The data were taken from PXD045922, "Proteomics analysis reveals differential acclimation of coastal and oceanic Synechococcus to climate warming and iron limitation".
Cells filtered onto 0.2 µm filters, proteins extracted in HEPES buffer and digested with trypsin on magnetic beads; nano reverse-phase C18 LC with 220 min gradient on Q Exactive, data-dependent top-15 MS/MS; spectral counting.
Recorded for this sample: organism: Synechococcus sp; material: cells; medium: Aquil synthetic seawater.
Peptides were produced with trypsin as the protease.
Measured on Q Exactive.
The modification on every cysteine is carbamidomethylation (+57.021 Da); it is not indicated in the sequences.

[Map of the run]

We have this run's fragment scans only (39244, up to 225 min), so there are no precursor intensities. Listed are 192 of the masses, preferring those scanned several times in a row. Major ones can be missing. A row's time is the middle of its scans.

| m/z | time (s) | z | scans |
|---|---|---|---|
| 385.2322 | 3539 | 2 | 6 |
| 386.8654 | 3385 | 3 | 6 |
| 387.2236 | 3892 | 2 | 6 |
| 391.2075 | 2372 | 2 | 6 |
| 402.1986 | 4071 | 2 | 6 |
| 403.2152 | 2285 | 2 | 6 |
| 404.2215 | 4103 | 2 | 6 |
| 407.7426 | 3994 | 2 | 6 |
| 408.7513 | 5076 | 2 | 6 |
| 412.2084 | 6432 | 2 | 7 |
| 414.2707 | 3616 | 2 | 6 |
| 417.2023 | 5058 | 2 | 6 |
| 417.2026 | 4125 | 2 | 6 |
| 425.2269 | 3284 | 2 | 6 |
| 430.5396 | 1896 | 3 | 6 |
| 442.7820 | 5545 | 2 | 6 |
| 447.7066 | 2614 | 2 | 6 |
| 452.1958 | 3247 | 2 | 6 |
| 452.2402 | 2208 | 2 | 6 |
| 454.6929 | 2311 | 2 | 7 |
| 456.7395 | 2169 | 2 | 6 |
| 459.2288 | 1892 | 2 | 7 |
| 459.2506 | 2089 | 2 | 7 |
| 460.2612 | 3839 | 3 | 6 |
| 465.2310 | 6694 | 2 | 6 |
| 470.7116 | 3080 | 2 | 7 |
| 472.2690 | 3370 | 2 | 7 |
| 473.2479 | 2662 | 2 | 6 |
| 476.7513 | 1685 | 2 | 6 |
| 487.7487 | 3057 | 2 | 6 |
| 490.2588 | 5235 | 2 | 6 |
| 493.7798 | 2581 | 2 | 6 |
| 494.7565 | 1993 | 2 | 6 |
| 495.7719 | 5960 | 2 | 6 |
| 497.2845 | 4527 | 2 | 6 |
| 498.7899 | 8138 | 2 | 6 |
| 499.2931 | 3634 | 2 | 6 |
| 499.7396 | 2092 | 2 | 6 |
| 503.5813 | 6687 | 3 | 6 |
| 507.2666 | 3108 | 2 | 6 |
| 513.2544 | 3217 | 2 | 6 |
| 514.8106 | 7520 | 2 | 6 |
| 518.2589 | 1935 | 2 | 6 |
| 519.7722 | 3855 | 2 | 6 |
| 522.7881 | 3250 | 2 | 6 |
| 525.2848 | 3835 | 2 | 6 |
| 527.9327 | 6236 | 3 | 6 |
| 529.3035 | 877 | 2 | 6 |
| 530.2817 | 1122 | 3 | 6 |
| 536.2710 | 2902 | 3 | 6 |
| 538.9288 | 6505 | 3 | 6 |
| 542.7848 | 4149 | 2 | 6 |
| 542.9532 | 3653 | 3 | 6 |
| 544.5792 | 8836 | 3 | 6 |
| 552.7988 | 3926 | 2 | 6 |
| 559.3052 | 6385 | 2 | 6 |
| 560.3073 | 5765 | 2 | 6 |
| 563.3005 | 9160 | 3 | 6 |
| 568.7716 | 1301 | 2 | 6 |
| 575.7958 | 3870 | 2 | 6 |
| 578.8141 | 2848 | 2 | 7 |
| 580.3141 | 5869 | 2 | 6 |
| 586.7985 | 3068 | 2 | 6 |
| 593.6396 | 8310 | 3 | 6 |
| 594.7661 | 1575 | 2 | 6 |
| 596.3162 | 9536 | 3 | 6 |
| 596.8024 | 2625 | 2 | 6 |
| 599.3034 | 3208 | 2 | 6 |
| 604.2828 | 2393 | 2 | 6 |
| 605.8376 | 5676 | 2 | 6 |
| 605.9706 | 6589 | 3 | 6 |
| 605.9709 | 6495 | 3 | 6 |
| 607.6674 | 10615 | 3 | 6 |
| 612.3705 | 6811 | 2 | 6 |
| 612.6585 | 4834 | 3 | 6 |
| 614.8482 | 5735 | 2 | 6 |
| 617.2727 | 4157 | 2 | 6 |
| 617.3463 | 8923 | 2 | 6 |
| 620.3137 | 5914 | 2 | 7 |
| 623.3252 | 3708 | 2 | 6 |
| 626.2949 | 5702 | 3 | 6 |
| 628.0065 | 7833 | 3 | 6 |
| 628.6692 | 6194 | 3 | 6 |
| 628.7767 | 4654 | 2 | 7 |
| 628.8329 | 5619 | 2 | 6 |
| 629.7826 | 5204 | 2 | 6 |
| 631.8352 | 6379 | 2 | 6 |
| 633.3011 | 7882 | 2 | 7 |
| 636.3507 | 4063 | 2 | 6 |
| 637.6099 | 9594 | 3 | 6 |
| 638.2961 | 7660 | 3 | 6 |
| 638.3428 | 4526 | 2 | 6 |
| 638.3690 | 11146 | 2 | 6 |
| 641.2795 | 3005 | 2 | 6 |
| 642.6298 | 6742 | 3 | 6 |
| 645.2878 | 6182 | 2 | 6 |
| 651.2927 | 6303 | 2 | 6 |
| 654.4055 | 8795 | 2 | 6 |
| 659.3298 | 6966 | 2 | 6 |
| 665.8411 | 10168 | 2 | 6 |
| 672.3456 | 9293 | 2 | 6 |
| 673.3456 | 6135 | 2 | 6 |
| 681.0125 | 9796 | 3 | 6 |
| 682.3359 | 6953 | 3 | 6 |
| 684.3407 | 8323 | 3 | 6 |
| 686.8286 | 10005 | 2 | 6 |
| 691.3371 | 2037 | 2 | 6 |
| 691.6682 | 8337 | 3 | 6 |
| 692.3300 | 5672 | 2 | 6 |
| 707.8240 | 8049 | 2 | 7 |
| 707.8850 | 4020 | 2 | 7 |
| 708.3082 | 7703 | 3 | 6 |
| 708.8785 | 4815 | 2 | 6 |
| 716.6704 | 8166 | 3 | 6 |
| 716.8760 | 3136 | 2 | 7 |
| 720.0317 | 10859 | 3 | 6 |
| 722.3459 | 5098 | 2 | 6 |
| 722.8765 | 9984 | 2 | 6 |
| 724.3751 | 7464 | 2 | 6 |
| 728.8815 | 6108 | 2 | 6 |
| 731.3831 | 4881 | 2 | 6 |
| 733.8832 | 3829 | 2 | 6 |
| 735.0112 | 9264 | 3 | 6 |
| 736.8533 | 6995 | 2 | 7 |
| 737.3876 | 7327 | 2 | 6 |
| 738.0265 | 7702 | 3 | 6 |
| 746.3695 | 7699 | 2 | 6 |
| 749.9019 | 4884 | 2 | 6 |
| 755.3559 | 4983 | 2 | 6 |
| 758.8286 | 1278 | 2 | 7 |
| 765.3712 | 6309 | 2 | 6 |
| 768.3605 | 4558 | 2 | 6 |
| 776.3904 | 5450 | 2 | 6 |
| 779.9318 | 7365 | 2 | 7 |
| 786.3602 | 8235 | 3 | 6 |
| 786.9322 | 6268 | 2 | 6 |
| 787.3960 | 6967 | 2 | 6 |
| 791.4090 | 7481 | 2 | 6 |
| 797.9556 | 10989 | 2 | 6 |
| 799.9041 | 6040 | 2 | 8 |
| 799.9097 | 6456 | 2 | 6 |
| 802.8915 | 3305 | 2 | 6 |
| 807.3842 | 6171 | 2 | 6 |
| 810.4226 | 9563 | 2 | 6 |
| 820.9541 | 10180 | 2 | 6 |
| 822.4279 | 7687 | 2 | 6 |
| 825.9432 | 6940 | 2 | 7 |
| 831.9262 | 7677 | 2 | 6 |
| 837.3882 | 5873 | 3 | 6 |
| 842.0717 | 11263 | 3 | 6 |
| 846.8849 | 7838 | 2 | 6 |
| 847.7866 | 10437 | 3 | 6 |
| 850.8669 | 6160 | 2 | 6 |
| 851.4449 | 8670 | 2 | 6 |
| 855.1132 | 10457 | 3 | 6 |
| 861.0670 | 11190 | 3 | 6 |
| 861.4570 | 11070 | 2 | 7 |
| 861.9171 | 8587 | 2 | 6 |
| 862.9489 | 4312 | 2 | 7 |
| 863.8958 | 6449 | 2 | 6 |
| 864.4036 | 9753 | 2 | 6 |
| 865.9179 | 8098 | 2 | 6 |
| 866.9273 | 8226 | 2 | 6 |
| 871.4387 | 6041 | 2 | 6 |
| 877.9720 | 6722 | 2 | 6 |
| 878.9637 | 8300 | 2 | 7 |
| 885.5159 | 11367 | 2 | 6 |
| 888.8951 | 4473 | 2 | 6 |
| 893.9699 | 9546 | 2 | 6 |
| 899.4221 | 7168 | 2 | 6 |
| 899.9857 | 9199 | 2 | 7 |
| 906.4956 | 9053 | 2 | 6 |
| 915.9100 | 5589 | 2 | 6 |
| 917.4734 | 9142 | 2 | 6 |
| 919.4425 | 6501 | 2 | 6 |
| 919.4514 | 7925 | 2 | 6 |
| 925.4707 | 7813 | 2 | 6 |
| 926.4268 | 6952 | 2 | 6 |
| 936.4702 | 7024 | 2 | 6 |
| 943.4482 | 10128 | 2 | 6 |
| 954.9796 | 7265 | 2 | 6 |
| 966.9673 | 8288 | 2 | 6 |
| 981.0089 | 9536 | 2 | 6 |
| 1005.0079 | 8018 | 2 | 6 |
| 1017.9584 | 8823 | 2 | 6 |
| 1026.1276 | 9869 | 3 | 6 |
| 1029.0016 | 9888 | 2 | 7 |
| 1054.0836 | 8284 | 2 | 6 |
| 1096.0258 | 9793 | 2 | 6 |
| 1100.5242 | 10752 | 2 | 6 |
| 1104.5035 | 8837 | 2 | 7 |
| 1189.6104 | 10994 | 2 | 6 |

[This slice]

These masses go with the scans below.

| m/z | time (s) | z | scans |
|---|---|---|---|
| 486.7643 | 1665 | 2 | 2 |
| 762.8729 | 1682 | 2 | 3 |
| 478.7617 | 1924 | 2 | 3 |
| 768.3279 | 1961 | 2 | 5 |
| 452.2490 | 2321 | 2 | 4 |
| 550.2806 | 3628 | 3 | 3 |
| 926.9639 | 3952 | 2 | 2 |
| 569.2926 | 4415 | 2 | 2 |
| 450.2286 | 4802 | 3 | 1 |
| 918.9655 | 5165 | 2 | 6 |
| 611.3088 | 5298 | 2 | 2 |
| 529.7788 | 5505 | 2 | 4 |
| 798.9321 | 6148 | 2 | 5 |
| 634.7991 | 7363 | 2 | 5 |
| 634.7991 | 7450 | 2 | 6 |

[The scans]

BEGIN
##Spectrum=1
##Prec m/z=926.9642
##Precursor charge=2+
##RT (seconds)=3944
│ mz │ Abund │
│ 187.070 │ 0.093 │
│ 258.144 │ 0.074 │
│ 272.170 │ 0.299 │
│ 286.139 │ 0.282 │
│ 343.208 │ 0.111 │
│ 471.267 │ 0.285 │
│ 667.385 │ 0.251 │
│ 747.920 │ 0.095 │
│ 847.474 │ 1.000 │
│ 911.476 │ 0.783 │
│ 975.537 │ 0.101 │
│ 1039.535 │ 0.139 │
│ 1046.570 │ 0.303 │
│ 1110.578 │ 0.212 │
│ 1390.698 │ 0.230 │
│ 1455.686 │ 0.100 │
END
Annotation:
  272.170 y2 +PR
  343.208 y3 +A
  471.267 y5 +GA
  667.385 y7 +PV
  911.476 y9 +PM(ox)
  1039.535 y10 +Q
  1110.578 y11 +A
  187.070 b2 +GE
  286.139 b3 +V
  847.474 y9-CH4SO
  975.537 y10-CH4SO
  1046.570 y11-CH4SO
  1390.698 y14-CH4SO
  258.144 a3
Leading candidate: GEVLSEQAQPM(ox)PVGAAPR
Chance of being right: 0.98

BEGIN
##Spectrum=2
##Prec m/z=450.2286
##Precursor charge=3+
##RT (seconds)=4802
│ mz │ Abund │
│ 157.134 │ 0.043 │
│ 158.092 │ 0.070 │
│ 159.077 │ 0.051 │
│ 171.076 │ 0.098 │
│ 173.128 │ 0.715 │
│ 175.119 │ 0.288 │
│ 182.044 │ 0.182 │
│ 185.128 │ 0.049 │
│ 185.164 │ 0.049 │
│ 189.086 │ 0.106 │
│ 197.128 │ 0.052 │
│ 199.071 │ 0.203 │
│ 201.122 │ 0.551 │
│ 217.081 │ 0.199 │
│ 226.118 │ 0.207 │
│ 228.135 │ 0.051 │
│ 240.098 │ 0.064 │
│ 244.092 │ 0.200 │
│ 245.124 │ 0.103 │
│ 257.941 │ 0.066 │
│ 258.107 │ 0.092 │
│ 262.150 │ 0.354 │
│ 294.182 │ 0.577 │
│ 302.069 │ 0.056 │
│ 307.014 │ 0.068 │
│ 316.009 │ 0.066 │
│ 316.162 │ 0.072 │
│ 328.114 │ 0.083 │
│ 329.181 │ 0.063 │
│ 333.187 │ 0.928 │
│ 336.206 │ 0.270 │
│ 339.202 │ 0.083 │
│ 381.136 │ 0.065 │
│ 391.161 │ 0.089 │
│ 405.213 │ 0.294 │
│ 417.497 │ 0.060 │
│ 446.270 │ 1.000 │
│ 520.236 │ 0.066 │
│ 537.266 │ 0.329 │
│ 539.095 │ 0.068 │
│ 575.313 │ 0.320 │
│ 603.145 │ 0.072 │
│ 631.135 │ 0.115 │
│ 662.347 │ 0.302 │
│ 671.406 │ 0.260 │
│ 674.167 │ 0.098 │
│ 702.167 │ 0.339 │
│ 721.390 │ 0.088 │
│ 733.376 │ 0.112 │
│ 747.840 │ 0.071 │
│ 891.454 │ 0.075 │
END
Annotation:
  175.119 y1 +R
  262.150 y2 +S
  333.187 y3 +A
  446.270 y4 +L
  575.313 y5 +E
  662.347 y6 +S
  733.376 y7 +A
  891.454 y9 +SA
  201.122 b2 +SL
  329.181 b3 +Q
  158.092 y1-NH3
  245.124 y2-NH3
  316.162 y3-NH3
  173.128 a2
  157.134 internal-LA-CO
  159.077 internal-SA
  185.128 internal-LA
  189.086 internal-ES-CO
  199.071 internal-ES-H2O
  217.081 internal-ES
  240.098 internal-QE-H2O
  258.107 internal-QE
Leading candidate: SLQESAASELASR
Chance of being right: 0.99

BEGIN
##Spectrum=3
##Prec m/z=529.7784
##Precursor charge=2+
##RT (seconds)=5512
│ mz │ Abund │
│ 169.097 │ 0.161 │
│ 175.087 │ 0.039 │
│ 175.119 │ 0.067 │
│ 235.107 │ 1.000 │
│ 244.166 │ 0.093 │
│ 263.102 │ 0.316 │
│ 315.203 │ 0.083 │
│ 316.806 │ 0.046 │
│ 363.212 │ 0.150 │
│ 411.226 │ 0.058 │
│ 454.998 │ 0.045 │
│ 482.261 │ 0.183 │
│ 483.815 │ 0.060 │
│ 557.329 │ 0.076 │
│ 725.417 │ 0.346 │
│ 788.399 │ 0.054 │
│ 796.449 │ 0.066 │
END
Annotation: -
Leading candidate: unknown

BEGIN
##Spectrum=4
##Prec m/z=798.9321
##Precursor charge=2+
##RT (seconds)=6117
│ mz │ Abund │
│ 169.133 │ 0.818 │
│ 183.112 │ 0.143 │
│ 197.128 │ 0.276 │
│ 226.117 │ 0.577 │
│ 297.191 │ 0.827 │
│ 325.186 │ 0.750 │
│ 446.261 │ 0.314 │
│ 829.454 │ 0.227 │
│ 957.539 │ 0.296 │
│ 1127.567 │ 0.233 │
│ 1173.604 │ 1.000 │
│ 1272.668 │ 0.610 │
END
Annotation:
  446.261 y4
  957.539 y9
  1173.604 y11 +TD
  1272.668 y12 +V
  226.117 b3 +AGP
  325.186 b4 +V
  297.191 a4
  169.133 internal-PV-CO
  197.128 internal-PV
Leading candidate: AGPVVTDQGNLVLDAK
Chance of being right: 0.90

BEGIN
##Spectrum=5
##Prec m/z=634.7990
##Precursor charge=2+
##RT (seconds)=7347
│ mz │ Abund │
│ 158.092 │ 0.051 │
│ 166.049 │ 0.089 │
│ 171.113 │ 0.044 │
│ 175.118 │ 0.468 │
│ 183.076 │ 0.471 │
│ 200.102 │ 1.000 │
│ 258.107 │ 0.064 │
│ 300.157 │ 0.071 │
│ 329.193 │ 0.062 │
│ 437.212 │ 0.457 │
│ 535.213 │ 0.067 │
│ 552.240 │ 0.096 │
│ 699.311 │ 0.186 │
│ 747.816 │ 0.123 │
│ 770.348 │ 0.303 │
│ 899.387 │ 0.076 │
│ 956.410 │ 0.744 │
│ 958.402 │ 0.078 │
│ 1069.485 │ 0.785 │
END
Annotation:
  175.118 y1 +R
  437.212 y3 +FD
  552.240 y4 +D
  699.311 y5 +F
  899.387 y7 +E(me)G
  956.410 y8 +G
  1069.485 y9 +L
  200.102 b2 +AQ
  158.092 y1-NH3
  535.213 y4-NH3
  183.076 b2-NH3
  171.113 internal-LG
  258.107 internal-GE(me)G
Leading candidate: AQLGE(me)GFDFDR
Chance of being right: 0.20
Competing matches: AQLGEGFD(me)FDR, 0.10

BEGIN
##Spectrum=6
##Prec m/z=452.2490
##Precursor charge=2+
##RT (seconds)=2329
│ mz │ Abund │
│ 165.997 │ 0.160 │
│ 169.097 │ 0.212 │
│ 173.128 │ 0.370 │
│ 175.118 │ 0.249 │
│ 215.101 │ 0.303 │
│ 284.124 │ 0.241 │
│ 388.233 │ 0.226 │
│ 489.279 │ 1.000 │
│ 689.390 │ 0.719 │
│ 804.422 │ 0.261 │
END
Annotation:
  175.118 y1 +R
  388.233 y4 +VGG
  489.279 y5 +T
  689.390 y7 +SI
  804.422 y8 +D
  215.101 b2 +VD
  284.124 b3-H2O
Leading candidate: VDSITVGGR
Chance of being right: 0.99

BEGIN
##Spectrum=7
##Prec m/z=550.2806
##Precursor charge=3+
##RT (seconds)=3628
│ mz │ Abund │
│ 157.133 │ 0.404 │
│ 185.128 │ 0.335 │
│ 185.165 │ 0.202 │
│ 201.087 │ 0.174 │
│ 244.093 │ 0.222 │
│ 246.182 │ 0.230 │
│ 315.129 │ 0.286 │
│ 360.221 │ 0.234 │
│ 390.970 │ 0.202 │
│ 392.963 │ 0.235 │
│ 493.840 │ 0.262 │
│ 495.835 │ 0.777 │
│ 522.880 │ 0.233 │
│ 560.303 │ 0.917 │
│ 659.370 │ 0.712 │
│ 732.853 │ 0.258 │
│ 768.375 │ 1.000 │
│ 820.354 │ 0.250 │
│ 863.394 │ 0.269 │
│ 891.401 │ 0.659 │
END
Annotation:
  246.182 y2 +VK
  360.221 y3 +N
  560.303 y5 +AE
  659.370 y6 +V
  732.853 y15²⁺
  768.375 y16²⁺ +A
  185.128 b2 +IA
  820.354 b9
  891.401 b10 +A
  157.133 a2
  863.394 a10
  201.087 internal-AE
  244.093 internal-EN
  315.129 internal-AEN
Leading candidate: IAENAGANGAVVAENVK + a sodium ion in place of a proton (+21.982 Da) (site open)
Chance of being right: 0.90

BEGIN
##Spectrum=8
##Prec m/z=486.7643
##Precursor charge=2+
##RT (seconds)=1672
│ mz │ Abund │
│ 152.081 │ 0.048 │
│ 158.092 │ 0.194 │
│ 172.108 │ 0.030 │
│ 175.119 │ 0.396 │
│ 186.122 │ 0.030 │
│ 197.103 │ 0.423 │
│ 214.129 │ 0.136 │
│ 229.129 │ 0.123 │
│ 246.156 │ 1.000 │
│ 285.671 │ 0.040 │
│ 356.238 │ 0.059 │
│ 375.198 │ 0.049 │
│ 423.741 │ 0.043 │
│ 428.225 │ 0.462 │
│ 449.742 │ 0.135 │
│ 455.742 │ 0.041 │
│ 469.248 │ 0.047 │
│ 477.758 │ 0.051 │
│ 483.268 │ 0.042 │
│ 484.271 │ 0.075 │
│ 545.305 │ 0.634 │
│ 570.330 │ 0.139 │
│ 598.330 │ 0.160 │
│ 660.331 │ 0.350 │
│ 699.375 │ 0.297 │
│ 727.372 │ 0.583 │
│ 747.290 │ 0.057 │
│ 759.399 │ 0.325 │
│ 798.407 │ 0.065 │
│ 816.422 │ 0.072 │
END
Annotation:
  175.119 y1 +R
  246.156 y2 +A
  375.198 y3 +E
  545.305 y5 +GL
  660.331 y6 +D
  759.399 y7 +V
  214.129 b2 +GR
  428.225 b4 +VD
  598.330 b6 +GL
  727.372 b7 +E
  798.407 b8 +A
  158.092 y1-NH3
  229.129 y2-NH3
  449.742 y8-NH3²⁺
  197.103 b2-NH3
  699.375 a7
  477.758 prec-H2O²⁺
Leading candidate: GRVDGLEAR
Chance of being right: 0.99

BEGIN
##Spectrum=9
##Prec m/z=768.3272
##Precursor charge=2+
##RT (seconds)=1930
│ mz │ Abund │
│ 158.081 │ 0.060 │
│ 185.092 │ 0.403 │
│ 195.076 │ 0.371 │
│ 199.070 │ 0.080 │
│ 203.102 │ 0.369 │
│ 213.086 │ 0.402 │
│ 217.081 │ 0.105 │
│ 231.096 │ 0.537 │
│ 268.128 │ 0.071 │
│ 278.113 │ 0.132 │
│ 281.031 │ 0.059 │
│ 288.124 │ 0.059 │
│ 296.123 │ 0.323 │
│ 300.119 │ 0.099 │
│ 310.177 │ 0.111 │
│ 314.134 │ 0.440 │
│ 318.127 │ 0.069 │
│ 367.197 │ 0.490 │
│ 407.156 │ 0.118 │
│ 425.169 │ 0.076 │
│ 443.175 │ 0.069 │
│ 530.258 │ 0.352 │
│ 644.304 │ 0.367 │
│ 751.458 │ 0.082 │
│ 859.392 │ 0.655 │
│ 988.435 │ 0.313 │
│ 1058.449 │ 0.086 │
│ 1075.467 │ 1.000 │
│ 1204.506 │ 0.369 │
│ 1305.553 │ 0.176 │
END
Annotation:
  310.177 y2 +YK
  367.197 y3 +G
  530.258 y4 +Y
  644.304 y5 +N
  859.392 y7 +SQ
  988.435 y8 +E
  1075.467 y9 +S
  1204.506 y10 +E
  1305.553 y11 +T
  231.096 b2 +ET
  1058.449 y9-NH3
  213.086 b2-H2O
  314.134 b3-H2O
  443.175 b4-H2O
  203.102 a2
  199.070 internal-ES-H2O
  217.081 internal-ES
  278.113 internal-NY
  300.119 internal-TES-H2O
  318.127 internal-TES
Leading candidate: ETTESESQNYGYK
Chance of being right: 0.99

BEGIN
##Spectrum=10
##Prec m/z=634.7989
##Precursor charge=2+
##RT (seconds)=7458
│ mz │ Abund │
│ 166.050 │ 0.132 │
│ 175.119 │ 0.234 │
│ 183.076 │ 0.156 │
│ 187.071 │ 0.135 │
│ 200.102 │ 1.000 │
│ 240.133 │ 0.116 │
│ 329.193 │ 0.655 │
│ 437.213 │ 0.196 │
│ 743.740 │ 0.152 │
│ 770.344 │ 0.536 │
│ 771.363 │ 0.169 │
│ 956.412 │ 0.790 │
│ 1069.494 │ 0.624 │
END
Annotation: -
Leading candidate: no peptide assigned

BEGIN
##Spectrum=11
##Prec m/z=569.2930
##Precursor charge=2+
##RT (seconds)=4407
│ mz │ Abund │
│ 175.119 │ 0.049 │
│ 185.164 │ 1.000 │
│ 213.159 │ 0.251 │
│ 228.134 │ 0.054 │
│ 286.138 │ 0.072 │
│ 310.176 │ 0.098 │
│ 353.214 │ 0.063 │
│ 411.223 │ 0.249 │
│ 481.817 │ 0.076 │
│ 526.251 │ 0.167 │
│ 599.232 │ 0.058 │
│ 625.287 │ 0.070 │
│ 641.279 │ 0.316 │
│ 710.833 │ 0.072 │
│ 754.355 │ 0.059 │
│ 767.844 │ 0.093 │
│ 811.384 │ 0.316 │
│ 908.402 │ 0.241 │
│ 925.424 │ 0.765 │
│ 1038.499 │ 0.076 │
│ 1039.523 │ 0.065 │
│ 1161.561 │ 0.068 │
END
Annotation:
  310.176 y2 +YK
  411.223 y3 +T
  526.251 y4 +D
  641.279 y5 +D
  754.355 y6 +L
  811.384 y7 +G
  925.424 y8 +N
  1038.499 y9 +L
  213.159 b2 +VL
  908.402 y8-NH3
  185.164 a2
  228.134 internal-LN
  286.138 internal-GLD
Leading candidate: VLNGLDDTYK
Chance of being right: 0.99

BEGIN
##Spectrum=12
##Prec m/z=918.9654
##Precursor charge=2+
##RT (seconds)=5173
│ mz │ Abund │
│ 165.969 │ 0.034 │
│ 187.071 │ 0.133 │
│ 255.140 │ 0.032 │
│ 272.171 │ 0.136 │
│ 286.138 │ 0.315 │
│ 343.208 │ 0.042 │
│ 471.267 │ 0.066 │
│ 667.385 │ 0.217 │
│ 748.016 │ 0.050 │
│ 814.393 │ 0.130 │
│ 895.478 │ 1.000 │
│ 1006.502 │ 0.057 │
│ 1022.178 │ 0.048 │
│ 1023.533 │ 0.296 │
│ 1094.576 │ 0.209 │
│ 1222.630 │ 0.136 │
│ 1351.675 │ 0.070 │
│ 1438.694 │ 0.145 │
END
Compared with scan 1, this peptide measures about 16.00 Da lighter. The peaks in common include that scan's b2, b3, y2, y3, y5 and y7. Moved by the same mass: scan 1's y9 to 895.478, y10 to 1023.533, y11 to 1094.576.
Annotation:
  272.171 y2 +PR
  343.208 y3 +A
  471.267 y5 +GA
  667.385 y7 +PV
  895.478 y9 +PM
  1023.533 y10 +Q
  1094.576 y11 +A
  1222.630 y12 +Q
  1351.675 y13 +E
  1438.694 y14 +S
  187.071 b2 +GE
  286.138 b3 +V
  814.393 b8
  255.140 y2-NH3
  1006.502 y10-NH3
Leading candidate: GEVLSEQAQPMPVGAAPR
Chance of being right: 0.99

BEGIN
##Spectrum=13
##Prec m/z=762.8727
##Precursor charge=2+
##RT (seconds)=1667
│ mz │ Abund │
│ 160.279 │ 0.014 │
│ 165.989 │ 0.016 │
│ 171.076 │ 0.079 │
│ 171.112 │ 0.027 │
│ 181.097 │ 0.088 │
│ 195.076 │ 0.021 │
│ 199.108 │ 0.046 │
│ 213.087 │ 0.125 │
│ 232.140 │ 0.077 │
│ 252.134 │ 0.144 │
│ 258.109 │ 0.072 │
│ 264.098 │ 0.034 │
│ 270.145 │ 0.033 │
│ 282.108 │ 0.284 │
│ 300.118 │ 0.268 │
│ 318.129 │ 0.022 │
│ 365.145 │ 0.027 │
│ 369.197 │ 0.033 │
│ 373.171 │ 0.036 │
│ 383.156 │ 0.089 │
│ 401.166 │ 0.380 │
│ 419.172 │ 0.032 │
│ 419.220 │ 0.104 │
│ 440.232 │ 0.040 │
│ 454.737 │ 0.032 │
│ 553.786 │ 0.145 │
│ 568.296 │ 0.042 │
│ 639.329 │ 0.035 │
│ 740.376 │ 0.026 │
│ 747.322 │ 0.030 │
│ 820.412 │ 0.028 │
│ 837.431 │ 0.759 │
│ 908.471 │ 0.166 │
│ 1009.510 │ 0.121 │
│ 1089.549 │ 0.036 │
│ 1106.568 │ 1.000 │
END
Annotation:
  232.140 y2 +GR
  369.197 y3 +H
  440.232 y4 +A
  568.296 y5 +Q
  639.329 y6 +A
  740.376 y7 +T
  837.431 y8 +P
  419.220 y8²⁺
  908.471 y9 +A
  454.737 y9²⁺
  1009.510 y10 +T
  1106.568 y11 +P
  553.786 y11²⁺
  318.129 b3 +(ac)-TSS
  419.172 b4 +T
  820.412 y8-NH3
  1089.549 y11-NH3
  213.087 b2-H2O
  300.118 b3-H2O
  401.166 b4-H2O
  171.112 internal-TP-CO
  181.097 internal-TP-H2O
  199.108 internal-TP
  252.134 internal-PTA-H2O
  270.145 internal-PTA
  373.171 internal-SSTP
Leading candidate: (ac)-TSSTPTAPTAQAHGR
Chance of being right: 0.99

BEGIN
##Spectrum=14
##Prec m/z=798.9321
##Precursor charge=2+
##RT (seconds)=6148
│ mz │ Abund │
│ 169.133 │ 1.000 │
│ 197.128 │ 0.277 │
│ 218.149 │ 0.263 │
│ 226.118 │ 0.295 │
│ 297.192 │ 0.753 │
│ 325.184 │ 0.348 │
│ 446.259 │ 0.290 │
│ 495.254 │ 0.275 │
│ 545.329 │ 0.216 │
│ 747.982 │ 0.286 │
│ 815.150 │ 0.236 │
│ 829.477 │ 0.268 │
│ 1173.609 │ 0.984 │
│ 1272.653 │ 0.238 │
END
Same precursor as scan 4. Shared peaks include scan 4's b3, b4, y4 and y11.
Annotation:
  218.149 y2 +AK
  446.259 y4 +LD
  545.329 y5 +V
  829.477 y8 +GNL
  1173.609 y11 +TDQ
  226.118 b3 +AGP
  325.184 b4 +V
  297.192 a4
  169.133 internal-PV-CO
  197.128 internal-PV
Leading candidate: AGPVVTDQGNLVLDAK
Chance of being right: 0.90

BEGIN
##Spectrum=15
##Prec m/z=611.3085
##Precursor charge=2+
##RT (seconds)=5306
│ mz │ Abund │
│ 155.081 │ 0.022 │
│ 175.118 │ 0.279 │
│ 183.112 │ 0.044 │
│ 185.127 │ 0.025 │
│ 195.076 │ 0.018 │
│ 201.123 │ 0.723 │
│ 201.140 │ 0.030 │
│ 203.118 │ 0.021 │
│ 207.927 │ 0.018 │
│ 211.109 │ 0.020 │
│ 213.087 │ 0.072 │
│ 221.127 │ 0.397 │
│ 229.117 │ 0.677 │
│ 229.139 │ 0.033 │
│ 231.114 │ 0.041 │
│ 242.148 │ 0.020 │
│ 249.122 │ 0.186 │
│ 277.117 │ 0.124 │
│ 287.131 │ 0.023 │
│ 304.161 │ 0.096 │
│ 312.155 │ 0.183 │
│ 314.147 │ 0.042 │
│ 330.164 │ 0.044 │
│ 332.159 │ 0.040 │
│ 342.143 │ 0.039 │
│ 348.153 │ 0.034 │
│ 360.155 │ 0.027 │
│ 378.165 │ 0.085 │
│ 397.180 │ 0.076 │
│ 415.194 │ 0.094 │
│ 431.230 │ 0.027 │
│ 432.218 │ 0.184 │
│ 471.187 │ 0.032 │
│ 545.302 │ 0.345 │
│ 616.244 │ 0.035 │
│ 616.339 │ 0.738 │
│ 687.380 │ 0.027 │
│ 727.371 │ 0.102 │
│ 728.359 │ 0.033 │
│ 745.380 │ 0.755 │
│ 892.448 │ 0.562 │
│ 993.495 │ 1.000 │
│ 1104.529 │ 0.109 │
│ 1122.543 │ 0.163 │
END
Annotation:
  175.118 y1 +R
  304.161 y2 +E
  432.218 y3 +Q
  545.302 y4 +L
  616.339 y5 +A
  745.380 y6 +E
  892.448 y7 +F
  993.495 y8 +T
  1122.543 y9 +E
  229.117 b2 +VE
  330.164 b3 +T
  287.131 y2-NH3
  415.194 y3-NH3
  727.371 y6-H2O
  728.359 y6-NH3
  1104.529 y9-H2O
  211.109 b2-H2O
  312.155 b3-H2O
  201.123 a2
  185.127 internal-AL
  221.127 internal-TF-CO
  231.114 internal-TF-H2O
  242.148 internal-LQ
  249.122 internal-TF
  277.117 internal-FE
  348.153 internal-FEA
  360.155 internal-ETF-H2O
  378.165 internal-ETF
Leading candidate: VETFEALQER
Chance of being right: 0.99

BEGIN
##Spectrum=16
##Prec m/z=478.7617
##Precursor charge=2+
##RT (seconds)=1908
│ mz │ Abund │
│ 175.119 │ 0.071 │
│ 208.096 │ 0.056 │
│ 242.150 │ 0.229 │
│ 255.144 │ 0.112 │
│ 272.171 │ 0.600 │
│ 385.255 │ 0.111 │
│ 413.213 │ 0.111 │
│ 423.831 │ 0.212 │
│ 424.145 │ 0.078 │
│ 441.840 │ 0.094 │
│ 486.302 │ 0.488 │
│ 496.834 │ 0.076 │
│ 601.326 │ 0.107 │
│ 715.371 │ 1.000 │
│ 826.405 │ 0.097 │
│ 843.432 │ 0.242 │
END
Annotation:
  175.119 y1 +R
  272.171 y2 +P
  385.255 y3 +I
  486.302 y4 +T
  601.326 y5 +D
  715.371 y6 +N
  843.432 y7 +Q
  242.150 b2 +IQ
  255.144 y2-NH3
  826.405 y7-NH3
  413.213 y7-H2O²⁺
Leading candidate: IQNDTIPR
Chance of being right: 0.99

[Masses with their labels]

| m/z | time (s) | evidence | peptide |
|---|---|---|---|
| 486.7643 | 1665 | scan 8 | GRVDGLEAR |
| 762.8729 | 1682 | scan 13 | (ac)-TSSTPTAPTAQAHGR |
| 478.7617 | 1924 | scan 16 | IQNDTIPR |
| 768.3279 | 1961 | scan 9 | ETTESESQNYGYK |
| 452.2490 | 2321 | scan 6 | VDSITVGGR |
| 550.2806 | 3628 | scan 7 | IAENAGANGAVVAENVK and a sodium ion in place of a proton (+21.982 Da), position not fixed by the fragments |
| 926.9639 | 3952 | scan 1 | GEVLSEQAQPM(ox)PVGAAPR |
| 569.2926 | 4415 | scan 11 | VLNGLDDTYK |
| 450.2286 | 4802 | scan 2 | SLQESAASELASR |
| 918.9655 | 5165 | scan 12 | GEVLSEQAQPMPVGAAPR |
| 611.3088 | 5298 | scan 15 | VETFEALQER |
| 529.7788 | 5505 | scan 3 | unknown |
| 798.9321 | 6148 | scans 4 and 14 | AGPVVTDQGNLVLDAK |
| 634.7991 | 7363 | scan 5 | AQLGE(me)GFDFDR (only a guess) |
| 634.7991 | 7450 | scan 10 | unknown |